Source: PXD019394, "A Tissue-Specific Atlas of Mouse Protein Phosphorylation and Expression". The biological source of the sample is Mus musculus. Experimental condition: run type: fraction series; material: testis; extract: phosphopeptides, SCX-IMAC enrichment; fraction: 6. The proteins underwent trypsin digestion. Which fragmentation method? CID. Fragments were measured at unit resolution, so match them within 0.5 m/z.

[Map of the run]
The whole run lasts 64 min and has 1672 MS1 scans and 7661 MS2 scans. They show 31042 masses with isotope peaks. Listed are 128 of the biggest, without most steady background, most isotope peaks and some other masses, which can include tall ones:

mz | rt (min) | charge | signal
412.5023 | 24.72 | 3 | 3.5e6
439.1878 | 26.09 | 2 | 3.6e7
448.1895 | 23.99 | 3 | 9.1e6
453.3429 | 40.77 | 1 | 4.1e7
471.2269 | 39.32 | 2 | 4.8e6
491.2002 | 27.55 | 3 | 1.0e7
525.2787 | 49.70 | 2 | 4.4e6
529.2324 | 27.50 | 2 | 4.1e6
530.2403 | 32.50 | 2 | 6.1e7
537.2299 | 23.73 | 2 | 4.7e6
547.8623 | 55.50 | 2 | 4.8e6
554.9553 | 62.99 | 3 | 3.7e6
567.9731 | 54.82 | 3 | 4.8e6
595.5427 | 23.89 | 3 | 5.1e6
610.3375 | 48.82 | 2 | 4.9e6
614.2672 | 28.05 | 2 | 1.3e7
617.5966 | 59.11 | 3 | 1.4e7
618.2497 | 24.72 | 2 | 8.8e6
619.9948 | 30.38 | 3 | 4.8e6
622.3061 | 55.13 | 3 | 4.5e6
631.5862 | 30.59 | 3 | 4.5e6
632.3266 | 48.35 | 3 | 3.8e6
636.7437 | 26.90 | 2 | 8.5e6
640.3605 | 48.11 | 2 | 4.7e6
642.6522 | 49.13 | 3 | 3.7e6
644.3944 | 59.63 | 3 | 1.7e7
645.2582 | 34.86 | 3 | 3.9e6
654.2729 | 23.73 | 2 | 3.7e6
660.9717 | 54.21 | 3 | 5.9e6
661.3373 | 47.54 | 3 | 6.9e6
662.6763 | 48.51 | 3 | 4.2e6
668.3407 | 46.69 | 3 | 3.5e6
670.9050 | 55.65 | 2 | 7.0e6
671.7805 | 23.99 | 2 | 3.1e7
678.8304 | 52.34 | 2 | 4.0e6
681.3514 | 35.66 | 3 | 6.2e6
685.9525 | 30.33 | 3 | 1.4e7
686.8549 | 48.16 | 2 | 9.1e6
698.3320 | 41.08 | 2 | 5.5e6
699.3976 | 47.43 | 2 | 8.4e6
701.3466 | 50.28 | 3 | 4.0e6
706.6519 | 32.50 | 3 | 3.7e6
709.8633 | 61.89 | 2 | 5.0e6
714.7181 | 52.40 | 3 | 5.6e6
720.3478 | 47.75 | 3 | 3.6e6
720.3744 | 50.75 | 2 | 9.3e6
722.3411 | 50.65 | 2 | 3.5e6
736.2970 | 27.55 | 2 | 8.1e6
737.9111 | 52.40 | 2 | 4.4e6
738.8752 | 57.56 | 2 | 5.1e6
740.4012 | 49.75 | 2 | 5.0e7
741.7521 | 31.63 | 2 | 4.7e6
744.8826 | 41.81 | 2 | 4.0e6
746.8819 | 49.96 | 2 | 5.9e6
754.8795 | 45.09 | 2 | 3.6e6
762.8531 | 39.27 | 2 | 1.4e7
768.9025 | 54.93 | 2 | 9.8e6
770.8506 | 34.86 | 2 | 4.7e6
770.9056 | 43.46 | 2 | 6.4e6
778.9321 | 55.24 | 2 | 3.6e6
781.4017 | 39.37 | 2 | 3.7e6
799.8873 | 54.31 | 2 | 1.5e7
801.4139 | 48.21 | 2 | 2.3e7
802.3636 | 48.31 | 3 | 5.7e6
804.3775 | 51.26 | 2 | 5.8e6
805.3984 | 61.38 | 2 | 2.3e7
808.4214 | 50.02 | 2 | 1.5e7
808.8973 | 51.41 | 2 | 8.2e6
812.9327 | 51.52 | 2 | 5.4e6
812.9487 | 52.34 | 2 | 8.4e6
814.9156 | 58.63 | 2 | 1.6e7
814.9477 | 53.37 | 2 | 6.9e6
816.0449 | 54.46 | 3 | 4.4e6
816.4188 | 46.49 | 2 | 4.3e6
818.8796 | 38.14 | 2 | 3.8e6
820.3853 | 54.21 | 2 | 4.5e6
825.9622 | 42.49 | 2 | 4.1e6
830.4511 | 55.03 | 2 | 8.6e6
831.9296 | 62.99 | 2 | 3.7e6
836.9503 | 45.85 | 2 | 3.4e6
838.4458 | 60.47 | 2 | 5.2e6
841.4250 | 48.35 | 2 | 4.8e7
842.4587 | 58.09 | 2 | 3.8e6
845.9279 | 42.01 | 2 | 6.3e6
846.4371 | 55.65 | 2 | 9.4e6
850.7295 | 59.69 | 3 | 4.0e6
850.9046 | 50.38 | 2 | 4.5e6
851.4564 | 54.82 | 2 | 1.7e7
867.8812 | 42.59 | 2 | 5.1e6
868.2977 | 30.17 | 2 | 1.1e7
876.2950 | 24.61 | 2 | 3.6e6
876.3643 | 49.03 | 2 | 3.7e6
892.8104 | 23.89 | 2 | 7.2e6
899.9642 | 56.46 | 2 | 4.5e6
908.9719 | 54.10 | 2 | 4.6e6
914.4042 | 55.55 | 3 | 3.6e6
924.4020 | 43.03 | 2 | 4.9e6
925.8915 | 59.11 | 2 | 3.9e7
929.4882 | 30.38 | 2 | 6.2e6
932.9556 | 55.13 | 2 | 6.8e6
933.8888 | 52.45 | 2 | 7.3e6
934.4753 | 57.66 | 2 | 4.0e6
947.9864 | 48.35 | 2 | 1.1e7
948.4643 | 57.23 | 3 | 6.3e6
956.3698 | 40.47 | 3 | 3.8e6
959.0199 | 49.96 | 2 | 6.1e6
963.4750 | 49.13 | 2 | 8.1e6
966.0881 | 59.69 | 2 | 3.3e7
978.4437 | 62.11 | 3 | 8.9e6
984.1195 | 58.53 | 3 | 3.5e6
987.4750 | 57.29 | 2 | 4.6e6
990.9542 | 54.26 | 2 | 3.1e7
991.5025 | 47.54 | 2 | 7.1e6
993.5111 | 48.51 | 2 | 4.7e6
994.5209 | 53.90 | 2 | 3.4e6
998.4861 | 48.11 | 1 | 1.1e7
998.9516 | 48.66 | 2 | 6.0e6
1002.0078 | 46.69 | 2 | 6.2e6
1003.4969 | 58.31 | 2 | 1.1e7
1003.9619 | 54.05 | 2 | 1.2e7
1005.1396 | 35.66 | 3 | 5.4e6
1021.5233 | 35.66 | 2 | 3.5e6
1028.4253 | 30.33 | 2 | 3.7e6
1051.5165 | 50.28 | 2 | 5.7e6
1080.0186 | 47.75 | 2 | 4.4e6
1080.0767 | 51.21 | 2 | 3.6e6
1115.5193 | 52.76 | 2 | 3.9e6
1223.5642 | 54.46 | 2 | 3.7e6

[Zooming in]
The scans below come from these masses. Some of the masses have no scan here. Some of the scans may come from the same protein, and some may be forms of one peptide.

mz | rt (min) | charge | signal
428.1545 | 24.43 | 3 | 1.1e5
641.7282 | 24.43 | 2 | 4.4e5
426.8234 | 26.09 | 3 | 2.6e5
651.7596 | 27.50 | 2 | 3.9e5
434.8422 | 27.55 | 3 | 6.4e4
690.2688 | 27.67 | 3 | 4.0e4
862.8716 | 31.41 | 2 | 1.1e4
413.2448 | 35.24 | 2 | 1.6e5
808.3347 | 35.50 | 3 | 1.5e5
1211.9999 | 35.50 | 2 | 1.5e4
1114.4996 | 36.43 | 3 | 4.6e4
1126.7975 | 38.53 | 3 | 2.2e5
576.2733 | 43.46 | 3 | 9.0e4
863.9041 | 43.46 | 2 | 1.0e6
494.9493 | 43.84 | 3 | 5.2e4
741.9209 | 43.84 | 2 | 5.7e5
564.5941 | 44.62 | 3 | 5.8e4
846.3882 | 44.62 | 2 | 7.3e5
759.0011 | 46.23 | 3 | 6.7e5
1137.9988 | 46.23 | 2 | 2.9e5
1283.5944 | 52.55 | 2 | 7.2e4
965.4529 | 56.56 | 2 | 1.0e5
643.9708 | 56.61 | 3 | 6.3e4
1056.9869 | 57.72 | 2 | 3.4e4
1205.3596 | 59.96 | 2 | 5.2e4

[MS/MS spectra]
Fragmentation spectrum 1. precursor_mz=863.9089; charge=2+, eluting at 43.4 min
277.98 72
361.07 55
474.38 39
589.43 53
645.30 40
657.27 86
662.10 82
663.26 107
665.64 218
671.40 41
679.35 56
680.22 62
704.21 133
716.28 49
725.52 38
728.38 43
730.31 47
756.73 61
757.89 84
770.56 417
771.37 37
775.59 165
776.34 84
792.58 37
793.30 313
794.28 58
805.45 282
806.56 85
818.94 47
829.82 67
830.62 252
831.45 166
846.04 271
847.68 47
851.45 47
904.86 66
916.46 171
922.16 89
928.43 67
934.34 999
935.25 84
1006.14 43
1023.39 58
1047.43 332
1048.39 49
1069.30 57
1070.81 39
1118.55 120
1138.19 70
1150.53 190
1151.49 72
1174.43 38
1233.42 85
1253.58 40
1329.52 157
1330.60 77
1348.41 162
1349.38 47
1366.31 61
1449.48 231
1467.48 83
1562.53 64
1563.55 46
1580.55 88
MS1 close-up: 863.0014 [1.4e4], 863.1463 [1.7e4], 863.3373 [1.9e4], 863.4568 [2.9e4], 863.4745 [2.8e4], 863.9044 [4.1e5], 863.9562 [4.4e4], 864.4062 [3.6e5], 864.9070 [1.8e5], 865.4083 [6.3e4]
Interpreted peaks:
m/z 474.38: y(4)
m/z 589.43: y(5)
m/z 704.21: y(6)
m/z 805.45: y(7)
m/z 934.34: y(8)
m/z 1047.43: y(9)
m/z 1118.55: y(10)
m/z 1233.42: y(11)
m/z 277.98: b(2)
m/z 680.22: b(6)
m/z 793.30: b(7)
m/z 922.16: b(8)
m/z 1023.39: b(9)
m/z 1138.19: b(10)
m/z 1253.58: b(11)
m/z 1366.31: b(12)
m/z 1467.48: b(13)
m/z 1580.55: b(14)
m/z 916.46: y(8)-H2O
m/z 662.10: b(6)-H2O
m/z 663.26: b(6)-NH3
m/z 776.34: b(7)-NH3
m/z 1006.14: b(9)-NH3
m/z 1562.53: b(14)-H2O
m/z 1348.41: y(12) or b(12)-H2O
m/z 1449.48: y(13) or b(13)-H2O
m/z 794.28: b(7) 13C
m/z 806.56: y(7) 13C
m/z 935.25: y(8) 13C
m/z 1048.39: y(9) 13C
Proposed peptide: NYTDDAIETDDLTIK
Conf.: good, 90%
Alternatives: none found

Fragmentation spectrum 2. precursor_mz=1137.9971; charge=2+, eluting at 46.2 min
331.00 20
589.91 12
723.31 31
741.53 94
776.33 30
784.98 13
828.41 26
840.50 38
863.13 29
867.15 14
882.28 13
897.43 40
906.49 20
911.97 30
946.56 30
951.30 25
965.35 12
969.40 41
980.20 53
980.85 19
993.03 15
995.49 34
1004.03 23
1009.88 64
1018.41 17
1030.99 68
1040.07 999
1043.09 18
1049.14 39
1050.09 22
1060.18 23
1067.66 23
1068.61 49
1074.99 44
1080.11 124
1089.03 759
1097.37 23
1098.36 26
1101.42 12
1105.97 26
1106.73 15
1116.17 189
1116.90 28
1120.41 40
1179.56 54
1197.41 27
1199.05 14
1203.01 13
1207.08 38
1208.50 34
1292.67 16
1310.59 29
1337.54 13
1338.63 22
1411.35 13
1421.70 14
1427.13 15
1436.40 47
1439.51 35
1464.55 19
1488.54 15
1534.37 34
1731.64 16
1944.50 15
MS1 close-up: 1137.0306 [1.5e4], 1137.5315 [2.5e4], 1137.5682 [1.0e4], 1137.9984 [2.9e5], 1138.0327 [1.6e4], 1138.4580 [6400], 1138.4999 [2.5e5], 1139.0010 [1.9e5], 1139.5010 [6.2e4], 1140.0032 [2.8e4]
Interpreted peaks:
m/z 331.00: y(2)
m/z 741.53: y(6)
m/z 840.50: y(7)
m/z 969.40: y(8)
m/z 1068.61: y(9)
m/z 1197.41: y(10)
m/z 1310.59: y(11)
m/z 1439.51: y(12)
m/z 828.41: y(14)(2+)
m/z 911.97: y(15)(2+)
m/z 995.49: y(16)(2+)
m/z 1207.08: b(10)
m/z 1534.37: b(13)
m/z 723.31: y(6)-H2O
m/z 951.30: y(8)-H2O
m/z 1179.56: y(10)-H2O
m/z 946.56: y(16)-H3PO4(2+)
m/z 1004.03: y(17)-H3PO4(2+)
m/z 867.15: b(8)-H3PO4
m/z 980.20: b(9)-H3PO4
m/z 1060.18: b(9)-H2O
m/z 1208.50: b(11)-H3PO4
m/z 1337.54: b(12)-H3PO4
m/z 1436.40: b(13)-H3PO4
m/z 1731.64: b(16)-H3PO4
m/z 1089.03: precursor-H3PO4(2+)
Proposed peptide: AVDS(+79.97)S(+79.97)SEEIEVEVPVVDRR
Conf.: good, 85%
Alternatives: AVDS(+79.97)SS(+79.97)EEIEVEVPVVDRR - speculative, 10%
Too few site-determining ions to place the modification firmly.

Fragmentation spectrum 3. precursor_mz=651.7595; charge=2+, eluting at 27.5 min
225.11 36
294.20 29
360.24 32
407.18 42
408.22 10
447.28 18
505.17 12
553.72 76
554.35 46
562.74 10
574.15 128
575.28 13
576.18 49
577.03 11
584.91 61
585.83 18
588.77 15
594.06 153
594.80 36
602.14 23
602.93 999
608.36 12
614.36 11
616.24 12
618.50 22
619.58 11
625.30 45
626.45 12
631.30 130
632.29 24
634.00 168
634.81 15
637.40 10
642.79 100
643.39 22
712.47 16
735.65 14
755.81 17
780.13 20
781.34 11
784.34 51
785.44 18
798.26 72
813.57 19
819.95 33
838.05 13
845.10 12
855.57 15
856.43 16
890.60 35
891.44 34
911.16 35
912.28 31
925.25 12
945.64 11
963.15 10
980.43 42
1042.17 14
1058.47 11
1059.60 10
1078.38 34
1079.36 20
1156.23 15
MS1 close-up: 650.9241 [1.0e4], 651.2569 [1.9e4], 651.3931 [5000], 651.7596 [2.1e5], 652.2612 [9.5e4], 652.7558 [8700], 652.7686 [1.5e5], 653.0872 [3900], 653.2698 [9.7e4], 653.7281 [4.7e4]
Interpreted peaks:
m/z 360.24: y(3)
m/z 631.30: y(6)
m/z 798.26: y(7)
m/z 1078.38: y(9)
m/z 225.11: b(2)
m/z 980.43: y(9)-H3PO4
m/z 294.20: b(3)-H3PO4
m/z 407.18: b(4)-H3PO4
m/z 574.15: b(5)-H3PO4
m/z 1058.47: b(10)-H3PO4
m/z 602.93: precursor-H3PO4(2+)
m/z 642.79: precursor-H2O(2+)
m/z 408.22: b(4)-H3PO4 13C
m/z 575.28: b(5)-H3PO4 13C
m/z 632.29: y(6) 13C
m/z 1079.36: y(9) 13C
Proposed peptide: SHS(+79.97)LS(+79.97)PSSVNK
Conf.: firm, 98%
Alternatives: none found

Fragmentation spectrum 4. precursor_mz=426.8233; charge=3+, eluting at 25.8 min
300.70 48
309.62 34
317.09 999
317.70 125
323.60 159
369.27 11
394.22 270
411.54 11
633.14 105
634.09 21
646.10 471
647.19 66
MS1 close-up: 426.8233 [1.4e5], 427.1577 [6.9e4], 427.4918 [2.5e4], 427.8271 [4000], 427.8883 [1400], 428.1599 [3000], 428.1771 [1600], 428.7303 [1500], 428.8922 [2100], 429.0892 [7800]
Interpreted peaks:
m/z 369.27: y(3)
m/z 633.14: y(5)
m/z 317.09: y(5)(2+)
m/z 646.10: b(5)
m/z 323.60: b(5)(2+)
m/z 394.22: precursor-H3PO4(3+)
m/z 634.09: y(5) 13C
m/z 647.19: b(5) 13C
Proposed peptide: HDT(+79.97)PDPS(+79.97)PPR
Conf.: tentative, 60%
Alternatives: none found

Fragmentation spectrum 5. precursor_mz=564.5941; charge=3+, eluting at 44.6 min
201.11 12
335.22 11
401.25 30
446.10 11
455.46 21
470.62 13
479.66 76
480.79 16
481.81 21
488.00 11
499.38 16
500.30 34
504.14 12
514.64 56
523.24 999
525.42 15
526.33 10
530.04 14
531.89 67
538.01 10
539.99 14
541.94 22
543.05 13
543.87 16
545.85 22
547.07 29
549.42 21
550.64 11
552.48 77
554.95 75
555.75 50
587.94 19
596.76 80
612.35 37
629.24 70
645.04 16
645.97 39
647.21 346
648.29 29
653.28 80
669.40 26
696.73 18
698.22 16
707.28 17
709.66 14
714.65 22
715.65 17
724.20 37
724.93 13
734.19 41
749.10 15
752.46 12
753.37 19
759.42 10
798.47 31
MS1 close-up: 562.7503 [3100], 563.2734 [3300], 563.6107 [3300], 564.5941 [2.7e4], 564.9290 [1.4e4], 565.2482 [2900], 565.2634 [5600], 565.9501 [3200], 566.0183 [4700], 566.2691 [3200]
Interpreted peaks:
m/z 401.25: y(3)
m/z 612.35: y(5)
m/z 669.40: y(6)
m/z 798.47: y(7)
m/z 479.66: y(8)(2+)
m/z 523.24: y(9)(2+)
m/z 596.76: y(10)(2+)
m/z 653.28: y(11)(2+)
m/z 500.30: b(5)
m/z 647.21: b(6)
m/z 531.89: b(10)-H2O(2+)
m/z 648.29: b(6) 13C
Proposed peptide: DASILFSC(+57.02)EGPNPER
Conf.: firm, 99%
Alternatives: none found

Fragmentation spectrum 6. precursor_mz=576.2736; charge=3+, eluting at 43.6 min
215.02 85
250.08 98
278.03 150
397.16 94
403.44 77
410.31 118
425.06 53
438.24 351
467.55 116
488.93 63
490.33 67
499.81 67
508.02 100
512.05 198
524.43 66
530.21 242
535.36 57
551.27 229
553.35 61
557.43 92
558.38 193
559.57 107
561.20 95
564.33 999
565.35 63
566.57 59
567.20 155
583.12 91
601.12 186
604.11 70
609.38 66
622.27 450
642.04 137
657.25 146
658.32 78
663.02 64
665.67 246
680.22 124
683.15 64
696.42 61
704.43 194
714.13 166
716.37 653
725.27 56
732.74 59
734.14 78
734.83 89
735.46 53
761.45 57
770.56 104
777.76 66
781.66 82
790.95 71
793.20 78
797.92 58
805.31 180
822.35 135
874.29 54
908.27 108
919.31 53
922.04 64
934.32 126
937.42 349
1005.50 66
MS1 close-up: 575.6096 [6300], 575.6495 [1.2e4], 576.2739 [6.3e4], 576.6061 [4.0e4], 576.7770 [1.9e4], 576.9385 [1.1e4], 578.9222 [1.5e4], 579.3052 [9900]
Same neutral mass as scan 1, at another charge and at about the same time. The peaks in common include scan 1's b(2), b(6), b(7), y(6), y(7) and y(8).
Interpreted peaks:
m/z 704.43: y(6)
m/z 805.31: y(7)
m/z 403.44: y(7)(2+)
m/z 934.32: y(8)
m/z 467.55: y(8)(2+)
m/z 524.43: y(9)(2+)
m/z 278.03: b(2)
m/z 680.22: b(6)
m/z 793.20: b(7)
m/z 397.16: b(7)(2+)
m/z 512.05: b(9)(2+)
m/z 790.95: b(14)(2+)
m/z 716.37: y(13)-H2O(2+)
m/z 250.08: a(2)
Proposed peptide: NYTDDAIETDDLTIK
Conf.: good, 90%
Alternatives: none found

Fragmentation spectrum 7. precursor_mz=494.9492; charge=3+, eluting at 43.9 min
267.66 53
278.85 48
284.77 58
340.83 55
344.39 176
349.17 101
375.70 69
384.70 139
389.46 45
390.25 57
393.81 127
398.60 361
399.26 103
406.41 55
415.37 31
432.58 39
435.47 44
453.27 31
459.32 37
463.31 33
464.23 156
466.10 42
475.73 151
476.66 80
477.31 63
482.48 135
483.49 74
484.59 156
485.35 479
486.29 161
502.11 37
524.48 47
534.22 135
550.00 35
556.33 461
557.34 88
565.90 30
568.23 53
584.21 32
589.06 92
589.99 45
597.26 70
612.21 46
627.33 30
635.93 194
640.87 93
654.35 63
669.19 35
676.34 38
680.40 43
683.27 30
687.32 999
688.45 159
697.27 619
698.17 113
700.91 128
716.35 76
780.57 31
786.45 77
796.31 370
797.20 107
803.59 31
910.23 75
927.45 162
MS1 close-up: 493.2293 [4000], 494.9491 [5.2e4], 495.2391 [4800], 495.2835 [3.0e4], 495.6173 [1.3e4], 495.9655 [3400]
Interpreted peaks:
m/z 485.35: y(5)
m/z 556.33: y(6)
m/z 687.32: y(7)
m/z 344.39: y(7)(2+)
m/z 786.45: y(8)
m/z 393.81: y(8)(2+)
m/z 635.93: y(12)(2+)
m/z 697.27: b(6)
m/z 796.31: b(7)
m/z 398.60: b(7)(2+)
m/z 927.45: b(8)
m/z 464.23: b(8)(2+)
m/z 486.29: y(5) 13C
m/z 557.34: y(6) 13C
m/z 688.45: y(7) 13C
m/z 698.17: b(6) 13C
m/z 797.20: b(7) 13C
Proposed peptide: IVLNQEVMAPGAIK
Conf.: good, 90%
Alternatives: none found

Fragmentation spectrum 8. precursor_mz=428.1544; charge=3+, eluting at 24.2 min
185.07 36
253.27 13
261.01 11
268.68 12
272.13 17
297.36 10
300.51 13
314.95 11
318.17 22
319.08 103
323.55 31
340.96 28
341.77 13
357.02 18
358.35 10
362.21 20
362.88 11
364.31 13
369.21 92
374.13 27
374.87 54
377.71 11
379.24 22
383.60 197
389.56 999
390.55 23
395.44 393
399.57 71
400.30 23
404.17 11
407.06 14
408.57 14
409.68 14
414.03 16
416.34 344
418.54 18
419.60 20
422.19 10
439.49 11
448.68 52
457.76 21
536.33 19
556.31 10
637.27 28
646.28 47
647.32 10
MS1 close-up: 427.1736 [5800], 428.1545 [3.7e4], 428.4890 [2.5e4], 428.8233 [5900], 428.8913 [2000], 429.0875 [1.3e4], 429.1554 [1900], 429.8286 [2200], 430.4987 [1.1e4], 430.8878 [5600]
Interpreted peaks:
m/z 369.21: y(3)
m/z 637.27: y(5)
m/z 319.08: y(5)(2+)
m/z 646.28: b(5)
m/z 323.55: b(5)(2+)
m/z 374.13: b(6)(2+)
m/z 448.68: b(7)-H2O(2+)
m/z 395.44: precursor-H3PO4(3+)
m/z 647.32: b(5) 13C
Proposed peptide: HDT(+79.97)PDTS(+79.97)PPR
Conf.: firm, 98%
Alternatives: none found

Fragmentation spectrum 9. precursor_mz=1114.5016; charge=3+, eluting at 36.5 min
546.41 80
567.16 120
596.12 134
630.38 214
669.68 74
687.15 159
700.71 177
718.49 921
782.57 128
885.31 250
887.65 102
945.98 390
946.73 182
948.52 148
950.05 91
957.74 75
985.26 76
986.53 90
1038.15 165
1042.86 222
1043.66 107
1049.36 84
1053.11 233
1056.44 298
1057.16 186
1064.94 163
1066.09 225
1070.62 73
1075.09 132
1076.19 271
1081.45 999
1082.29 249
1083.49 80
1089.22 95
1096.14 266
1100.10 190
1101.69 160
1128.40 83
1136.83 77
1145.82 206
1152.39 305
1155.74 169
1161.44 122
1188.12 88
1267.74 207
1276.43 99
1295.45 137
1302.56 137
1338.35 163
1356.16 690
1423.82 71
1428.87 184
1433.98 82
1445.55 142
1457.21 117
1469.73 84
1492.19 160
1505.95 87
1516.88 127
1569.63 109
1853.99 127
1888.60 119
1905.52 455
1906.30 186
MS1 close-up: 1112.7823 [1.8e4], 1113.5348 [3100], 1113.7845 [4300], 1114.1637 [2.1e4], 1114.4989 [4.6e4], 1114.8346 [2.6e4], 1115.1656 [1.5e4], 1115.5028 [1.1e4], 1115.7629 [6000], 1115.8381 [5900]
Interpreted peaks:
m/z 687.15: y(7)
m/z 885.31: y(9)
m/z 986.53: y(10)
m/z 1338.35: y(14)
m/z 669.68: y(14)(2+)
m/z 718.49: y(15)(2+)
m/z 782.57: y(16)(2+)
m/z 948.52: y(20)(2+)
m/z 1356.16: y(27)(2+)
m/z 1492.19: y(30)(2+)
m/z 1445.55: b(13)
m/z 1905.52: b(18)
m/z 1056.44: y(11)-NH3
Proposed peptide: ENNASNPC(+57.02)LMAENSSSAQPPPASTPTPAASEGR with an M+1 precursor
Conf.: good, 90%
Alternatives: none found

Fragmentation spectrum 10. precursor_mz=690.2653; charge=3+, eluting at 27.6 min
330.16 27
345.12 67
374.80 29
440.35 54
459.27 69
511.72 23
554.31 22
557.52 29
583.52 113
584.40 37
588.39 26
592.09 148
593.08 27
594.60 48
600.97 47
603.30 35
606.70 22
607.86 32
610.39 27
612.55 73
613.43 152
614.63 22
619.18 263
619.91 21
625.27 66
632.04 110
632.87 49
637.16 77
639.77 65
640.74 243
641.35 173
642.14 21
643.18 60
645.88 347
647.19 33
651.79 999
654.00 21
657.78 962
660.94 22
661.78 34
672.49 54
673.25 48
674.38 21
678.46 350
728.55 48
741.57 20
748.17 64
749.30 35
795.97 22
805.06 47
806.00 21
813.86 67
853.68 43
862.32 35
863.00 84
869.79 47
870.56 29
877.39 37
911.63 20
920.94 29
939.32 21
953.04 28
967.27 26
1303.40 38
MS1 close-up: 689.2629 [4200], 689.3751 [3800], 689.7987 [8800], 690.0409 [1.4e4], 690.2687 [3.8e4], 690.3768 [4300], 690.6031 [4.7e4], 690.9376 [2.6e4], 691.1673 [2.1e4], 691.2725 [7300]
Interpreted peaks:
m/z 345.12: y(3)
m/z 459.27: y(4)
m/z 748.17: y(6)
m/z 877.39: y(7)
m/z 920.94: y(15)(2+)
m/z 613.43: b(5)
m/z 863.00: b(14)(2+)
m/z 641.35: y(16)-H2O(3+)
m/z 612.55: b(11)-H3PO4(2+)
m/z 813.86: b(14)-H3PO4(2+)
m/z 862.32: b(15)-H3PO4(2+)
m/z 657.78: precursor-H3PO4(3+)
m/z 749.30: y(6) 13C
Proposed peptide: EVRVES(+79.97)TSGS(+79.97)EC(+57.02)ENPTK
Conf.: tentative, 40%
Alternatives: EVRVEST(+79.97)SGS(+79.97)EC(+57.02)ENPTK - speculative, 15%; EVRVES(+79.97)TS(+79.97)GSEC(+57.02)ENPTK - speculative, 15%; EVRVESTS(+79.97)GS(+79.97)EC(+57.02)ENPTK - speculative, 10%
Too few site-determining ions to place the modification firmly.

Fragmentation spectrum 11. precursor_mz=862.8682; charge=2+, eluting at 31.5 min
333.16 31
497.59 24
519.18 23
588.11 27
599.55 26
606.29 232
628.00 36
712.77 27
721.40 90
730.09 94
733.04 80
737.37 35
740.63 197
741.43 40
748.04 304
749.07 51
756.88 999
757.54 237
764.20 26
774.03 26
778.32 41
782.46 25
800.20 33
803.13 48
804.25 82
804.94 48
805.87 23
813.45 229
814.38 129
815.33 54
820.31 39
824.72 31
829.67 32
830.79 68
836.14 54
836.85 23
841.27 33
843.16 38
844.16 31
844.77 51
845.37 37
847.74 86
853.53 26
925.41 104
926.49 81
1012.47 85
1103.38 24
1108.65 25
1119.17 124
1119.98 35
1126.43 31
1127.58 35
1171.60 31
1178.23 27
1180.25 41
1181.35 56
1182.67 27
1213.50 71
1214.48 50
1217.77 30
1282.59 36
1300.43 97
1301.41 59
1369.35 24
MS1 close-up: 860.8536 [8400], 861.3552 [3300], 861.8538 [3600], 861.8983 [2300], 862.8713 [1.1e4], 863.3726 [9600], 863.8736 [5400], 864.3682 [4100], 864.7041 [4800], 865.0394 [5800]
Interpreted peaks:
m/z 333.16: y(3)
m/z 519.18: y(5)
m/z 606.29: y(6)
m/z 721.40: y(7)
m/z 925.41: y(9)
m/z 1012.47: y(10)
m/z 1126.43: y(11)
m/z 1213.50: y(12)
m/z 1300.43: y(13)
m/z 756.88: y(15)(2+)
m/z 800.20: b(8)
m/z 1282.59: y(13)-H2O
m/z 748.04: y(15)-H2O(2+)
m/z 1214.48: y(12) 13C
m/z 1301.41: y(13) 13C
Proposed peptide: PDPDSSNSGFDSSVASR
Conf.: firm, 99%
Alternatives: none found

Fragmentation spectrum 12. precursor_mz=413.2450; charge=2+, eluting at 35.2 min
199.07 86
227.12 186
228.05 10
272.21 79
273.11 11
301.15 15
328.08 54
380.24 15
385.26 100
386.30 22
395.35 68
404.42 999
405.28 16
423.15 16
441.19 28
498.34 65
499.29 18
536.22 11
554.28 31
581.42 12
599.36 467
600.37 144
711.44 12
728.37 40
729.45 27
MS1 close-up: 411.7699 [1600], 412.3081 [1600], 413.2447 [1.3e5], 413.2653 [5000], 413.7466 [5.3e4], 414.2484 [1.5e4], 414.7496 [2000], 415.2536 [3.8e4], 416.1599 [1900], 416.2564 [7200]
Interpreted peaks:
m/z 272.21: y(2)
m/z 385.26: y(3)
m/z 498.34: y(4)
m/z 599.36: y(5)
m/z 728.37: y(6)
m/z 227.12: b(2)
m/z 328.08: b(3)
m/z 441.19: b(4)
m/z 554.28: b(5)
m/z 423.15: b(4)-H2O
m/z 199.07: a(2)
m/z 404.42: precursor-H2O(2+)
m/z 386.30: y(3) 13C
m/z 499.29: y(4) 13C
m/z 600.37: y(5) 13C
Proposed peptide: PETLLPR
Conf.: firm, 99%
Alternatives: none found

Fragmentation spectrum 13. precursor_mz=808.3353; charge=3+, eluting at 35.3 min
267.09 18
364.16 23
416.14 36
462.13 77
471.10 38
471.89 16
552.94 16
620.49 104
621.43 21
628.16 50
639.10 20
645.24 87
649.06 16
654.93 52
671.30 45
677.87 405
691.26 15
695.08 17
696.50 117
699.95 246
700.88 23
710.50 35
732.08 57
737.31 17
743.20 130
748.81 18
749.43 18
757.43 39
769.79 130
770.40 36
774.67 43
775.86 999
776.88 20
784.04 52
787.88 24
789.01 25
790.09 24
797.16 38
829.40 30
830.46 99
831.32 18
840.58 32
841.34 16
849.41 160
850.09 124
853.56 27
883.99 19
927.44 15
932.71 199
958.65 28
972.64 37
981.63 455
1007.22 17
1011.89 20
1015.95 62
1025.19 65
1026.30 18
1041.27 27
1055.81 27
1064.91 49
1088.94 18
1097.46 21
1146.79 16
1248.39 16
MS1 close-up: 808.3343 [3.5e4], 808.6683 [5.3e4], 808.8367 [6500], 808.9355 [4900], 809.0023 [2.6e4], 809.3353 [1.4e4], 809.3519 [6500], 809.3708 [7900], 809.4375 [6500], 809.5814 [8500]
Interpreted peaks:
m/z 830.46: y(7)
m/z 958.65: y(8)
m/z 671.30: y(12)(2+)
m/z 699.95: y(13)(2+)
m/z 757.43: y(14)(2+)
m/z 849.41: y(16)(2+)
m/z 981.63: y(18)(2+)
m/z 1064.91: y(19)(2+)
m/z 710.50: y(19)(3+)
m/z 462.13: b(3)
m/z 1025.19: b(8)
m/z 1015.95: y(19)-H3PO4(2+)
m/z 677.87: y(19)-H3PO4(3+)
m/z 1097.46: y(20)-H3PO4(2+)
m/z 364.16: b(3)-H3PO4
m/z 628.16: b(5)-H3PO4
m/z 853.56: b(16)-H3PO4(2+)
m/z 620.49: y(5) or b(12)-H3PO4(2+)
m/z 932.71: y(18)-H3PO4(2+) or y(17)(2+)
m/z 775.86: precursor-H3PO4(3+)
m/z 831.32: y(7) 13C
m/z 1026.30: b(8) 13C
Proposed peptide: MYS(+79.97)PS(+79.97)PSDGPASQQPLPNHPR
Conf.: firm, 98%
Alternatives: none found

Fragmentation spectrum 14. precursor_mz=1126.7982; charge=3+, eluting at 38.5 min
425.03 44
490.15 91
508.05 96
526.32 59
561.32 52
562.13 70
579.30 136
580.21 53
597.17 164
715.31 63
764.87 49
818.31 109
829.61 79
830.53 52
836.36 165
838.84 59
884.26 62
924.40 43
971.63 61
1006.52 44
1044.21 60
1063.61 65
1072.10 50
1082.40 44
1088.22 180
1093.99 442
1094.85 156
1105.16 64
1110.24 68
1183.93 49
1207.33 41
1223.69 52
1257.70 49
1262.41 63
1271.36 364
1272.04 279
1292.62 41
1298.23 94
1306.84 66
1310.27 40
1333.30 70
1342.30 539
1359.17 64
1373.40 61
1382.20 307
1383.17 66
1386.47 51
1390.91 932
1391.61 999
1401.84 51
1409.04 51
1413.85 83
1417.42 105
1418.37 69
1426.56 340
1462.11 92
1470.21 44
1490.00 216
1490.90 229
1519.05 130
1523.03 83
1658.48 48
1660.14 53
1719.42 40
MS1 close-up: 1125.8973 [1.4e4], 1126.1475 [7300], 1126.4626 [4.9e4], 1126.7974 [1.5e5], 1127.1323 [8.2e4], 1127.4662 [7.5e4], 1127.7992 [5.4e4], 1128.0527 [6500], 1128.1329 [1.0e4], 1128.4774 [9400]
Interpreted peaks:
m/z 924.40: y(8)
m/z 1658.48: y(14)
m/z 971.63: y(17)(2+)
m/z 1072.10: y(20)(2+)
m/z 1271.36: y(24)(2+)
m/z 1390.91: y(27)(2+)
m/z 1426.56: y(28)(2+)
m/z 1462.11: y(29)(2+)
m/z 1490.90: y(30)(2+)
m/z 1519.05: y(31)(2+)
m/z 526.32: b(7)
m/z 597.17: b(8)
m/z 836.36: b(11)
m/z 1292.62: b(16)
m/z 1298.23: y(25)-H2O(2+)
m/z 1382.20: y(27)-H2O(2+)
m/z 1470.21: y(31)-H3PO4(2+)
m/z 579.30: b(8)-H2O
m/z 818.31: b(11)-H2O
m/z 1490.00: b(32)-H3PO4(2+)
m/z 508.05: y(5)-NH3 or b(7)-H2O
m/z 1342.30: y(27)-H3PO4(2+) or y(26)(2+)
m/z 1093.99: precursor-H3PO4(3+)
m/z 580.21: b(8)-H2O 13C
Proposed peptide: GGPEGGAAPAAPC(+57.02)AAGSGPADTEM(+15.99)EEVFDHGS(+79.97)PGK with an M+1 precursor
Conf.: good, 85%
Alternatives: none found

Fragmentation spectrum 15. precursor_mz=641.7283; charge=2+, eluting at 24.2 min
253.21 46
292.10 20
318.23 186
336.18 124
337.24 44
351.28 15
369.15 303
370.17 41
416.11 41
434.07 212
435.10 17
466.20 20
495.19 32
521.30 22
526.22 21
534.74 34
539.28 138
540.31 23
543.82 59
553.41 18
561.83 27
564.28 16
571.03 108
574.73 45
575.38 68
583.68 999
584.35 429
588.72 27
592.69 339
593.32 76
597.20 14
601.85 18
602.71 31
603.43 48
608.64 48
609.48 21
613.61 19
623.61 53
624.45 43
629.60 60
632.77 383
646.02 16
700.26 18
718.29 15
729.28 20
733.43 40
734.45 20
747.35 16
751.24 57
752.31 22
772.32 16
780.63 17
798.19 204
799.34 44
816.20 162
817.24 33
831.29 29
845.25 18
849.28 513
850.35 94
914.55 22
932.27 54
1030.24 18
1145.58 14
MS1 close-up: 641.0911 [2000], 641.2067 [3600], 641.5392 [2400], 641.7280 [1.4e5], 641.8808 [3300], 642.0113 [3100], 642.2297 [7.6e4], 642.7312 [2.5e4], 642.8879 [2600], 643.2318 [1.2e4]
Interpreted peaks:
m/z 369.15: y(3)
m/z 849.28: y(7)
m/z 253.21: b(2)
m/z 434.07: b(3)
m/z 539.28: y(5)-H3PO4
m/z 751.24: y(7)-H3PO4
m/z 831.29: y(7)-H2O
m/z 932.27: y(8)-H3PO4
m/z 336.18: b(3)-H3PO4
m/z 416.11: b(3)-H2O
m/z 816.20: b(7)-H3PO4
m/z 592.69: precursor-H3PO4(2+)
m/z 632.77: precursor-H2O(2+)
m/z 370.17: y(3) 13C
m/z 435.10: b(3) 13C
m/z 540.31: y(5)-H3PO4 13C
m/z 817.24: b(7)-H3PO4 13C
m/z 850.35: y(7) 13C
Proposed peptide: HDT(+79.97)PDTS(+79.97)PPR
Conf.: good, 95%
Alternatives: none found

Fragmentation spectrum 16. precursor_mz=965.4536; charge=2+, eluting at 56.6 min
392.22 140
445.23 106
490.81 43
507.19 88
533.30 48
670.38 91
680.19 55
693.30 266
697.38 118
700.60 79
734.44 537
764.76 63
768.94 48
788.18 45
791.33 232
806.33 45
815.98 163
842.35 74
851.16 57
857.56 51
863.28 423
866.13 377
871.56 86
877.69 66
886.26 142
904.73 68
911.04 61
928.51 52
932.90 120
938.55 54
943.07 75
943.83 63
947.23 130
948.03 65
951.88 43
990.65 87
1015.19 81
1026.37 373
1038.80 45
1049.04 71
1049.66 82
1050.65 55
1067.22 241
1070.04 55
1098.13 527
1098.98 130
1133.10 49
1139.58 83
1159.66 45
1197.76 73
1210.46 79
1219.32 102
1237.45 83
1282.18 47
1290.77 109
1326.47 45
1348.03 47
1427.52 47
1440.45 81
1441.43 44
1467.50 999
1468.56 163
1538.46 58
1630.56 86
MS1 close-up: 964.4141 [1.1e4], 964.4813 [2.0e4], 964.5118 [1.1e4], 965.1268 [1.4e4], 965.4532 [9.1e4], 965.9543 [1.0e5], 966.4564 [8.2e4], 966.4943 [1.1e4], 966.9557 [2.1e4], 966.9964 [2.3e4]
Interpreted peaks:
m/z 392.22: y(3)
m/z 507.19: y(4)
m/z 693.30: y(5)
m/z 806.33: y(6)
m/z 863.28: y(7)
m/z 1026.37: y(8)
m/z 1139.58: y(9)
m/z 1210.46: y(10)
m/z 1467.50: y(12)
m/z 734.44: y(12)(2+)
m/z 1630.56: y(13)
m/z 815.98: y(13)(2+)
m/z 866.13: y(14)(2+)
m/z 791.33: b(7)
m/z 1067.22: b(9)
m/z 1237.45: b(11)
m/z 788.18: y(6)-H2O
m/z 445.23: b(4)-H2O
m/z 886.26: b(8)-H2O
m/z 1468.56: y(12) 13C
Proposed peptide: VVTYPC(+57.02)ALYGLWDC(+57.02)GR
Conf.: firm, 99%
Alternatives: none found

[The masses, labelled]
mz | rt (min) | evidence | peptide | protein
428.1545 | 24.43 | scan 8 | HDT(+79.97)PDTS(+79.97)PPR | Bud13
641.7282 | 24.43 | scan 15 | HDT(+79.97)PDTS(+79.97)PPR | Bud13
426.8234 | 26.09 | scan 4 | HDT(+79.97)PDPS(+79.97)PPR (uncertain) | Bud13, if the peptide is right
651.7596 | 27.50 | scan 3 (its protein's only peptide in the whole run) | SHS(+79.97)LS(+79.97)PSSVNK | Cep95 (rests on one peptide)
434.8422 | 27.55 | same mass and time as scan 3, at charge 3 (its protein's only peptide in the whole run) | SHS(+79.97)LS(+79.97)PSSVNK | Cep95 (rests on one peptide)
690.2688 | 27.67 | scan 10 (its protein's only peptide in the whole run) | EVRVES(+79.97)TSGS(+79.97)EC(+57.02)ENPTK (only a guess) | Gprasp1, if the peptide is right (rests on one peptide)
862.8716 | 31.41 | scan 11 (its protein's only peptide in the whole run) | PDPDSSNSGFDSSVASR | Cnot11 (rests on one peptide)
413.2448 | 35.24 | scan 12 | PETLLPR | Cand1
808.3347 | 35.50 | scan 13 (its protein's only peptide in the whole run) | MYS(+79.97)PS(+79.97)PSDGPASQQPLPNHPR | Sec16a (rests on one peptide)
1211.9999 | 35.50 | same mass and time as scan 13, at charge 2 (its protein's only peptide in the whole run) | MYS(+79.97)PS(+79.97)PSDGPASQQPLPNHPR | Sec16a (rests on one peptide)
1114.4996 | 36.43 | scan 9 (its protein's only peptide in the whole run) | ENNASNPC(+57.02)LMAENSSSAQPPPASTPTPAASEGR with an M+1 precursor | Dmrt1 (rests on one peptide)
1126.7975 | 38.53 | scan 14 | GGPEGGAAPAAPC(+57.02)AAGSGPADTEM(+15.99)EEVFDHGS(+79.97)PGK with an M+1 precursor | Smarca5
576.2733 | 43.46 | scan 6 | NYTDDAIETDDLTIK | Psma7
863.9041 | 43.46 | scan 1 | NYTDDAIETDDLTIK | Psma7
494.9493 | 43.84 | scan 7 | IVLNQEVMAPGAIK | Cyp11a1
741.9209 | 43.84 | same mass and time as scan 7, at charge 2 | IVLNQEVMAPGAIK | Cyp11a1
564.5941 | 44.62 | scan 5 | DASILFSC(+57.02)EGPNPER | Cyp11a1
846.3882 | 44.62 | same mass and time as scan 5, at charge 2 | DASILFSC(+57.02)EGPNPER | Cyp11a1
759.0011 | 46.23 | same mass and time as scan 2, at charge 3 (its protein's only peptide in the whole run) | AVDS(+79.97)S(+79.97)SEEIEVEVPVVDRR (site uncertain) | Fam169a (rests on one peptide)
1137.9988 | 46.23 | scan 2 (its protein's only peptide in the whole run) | AVDS(+79.97)S(+79.97)SEEIEVEVPVVDRR (site uncertain) | Fam169a (rests on one peptide)
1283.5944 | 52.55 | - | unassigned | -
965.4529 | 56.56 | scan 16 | VVTYPC(+57.02)ALYGLWDC(+57.02)GR | Tdrd6
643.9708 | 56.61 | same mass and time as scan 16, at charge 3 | VVTYPC(+57.02)ALYGLWDC(+57.02)GR | Tdrd6
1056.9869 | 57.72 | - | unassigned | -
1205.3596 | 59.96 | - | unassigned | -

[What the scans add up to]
- Scans 5 and 7: 2 peptides of Cholesterol side-chain cleavage enzyme, mitochondrial (Cyp11a1, Q9QZ82). These scans cover residues 103-117 and 149-162 of its 526 residues.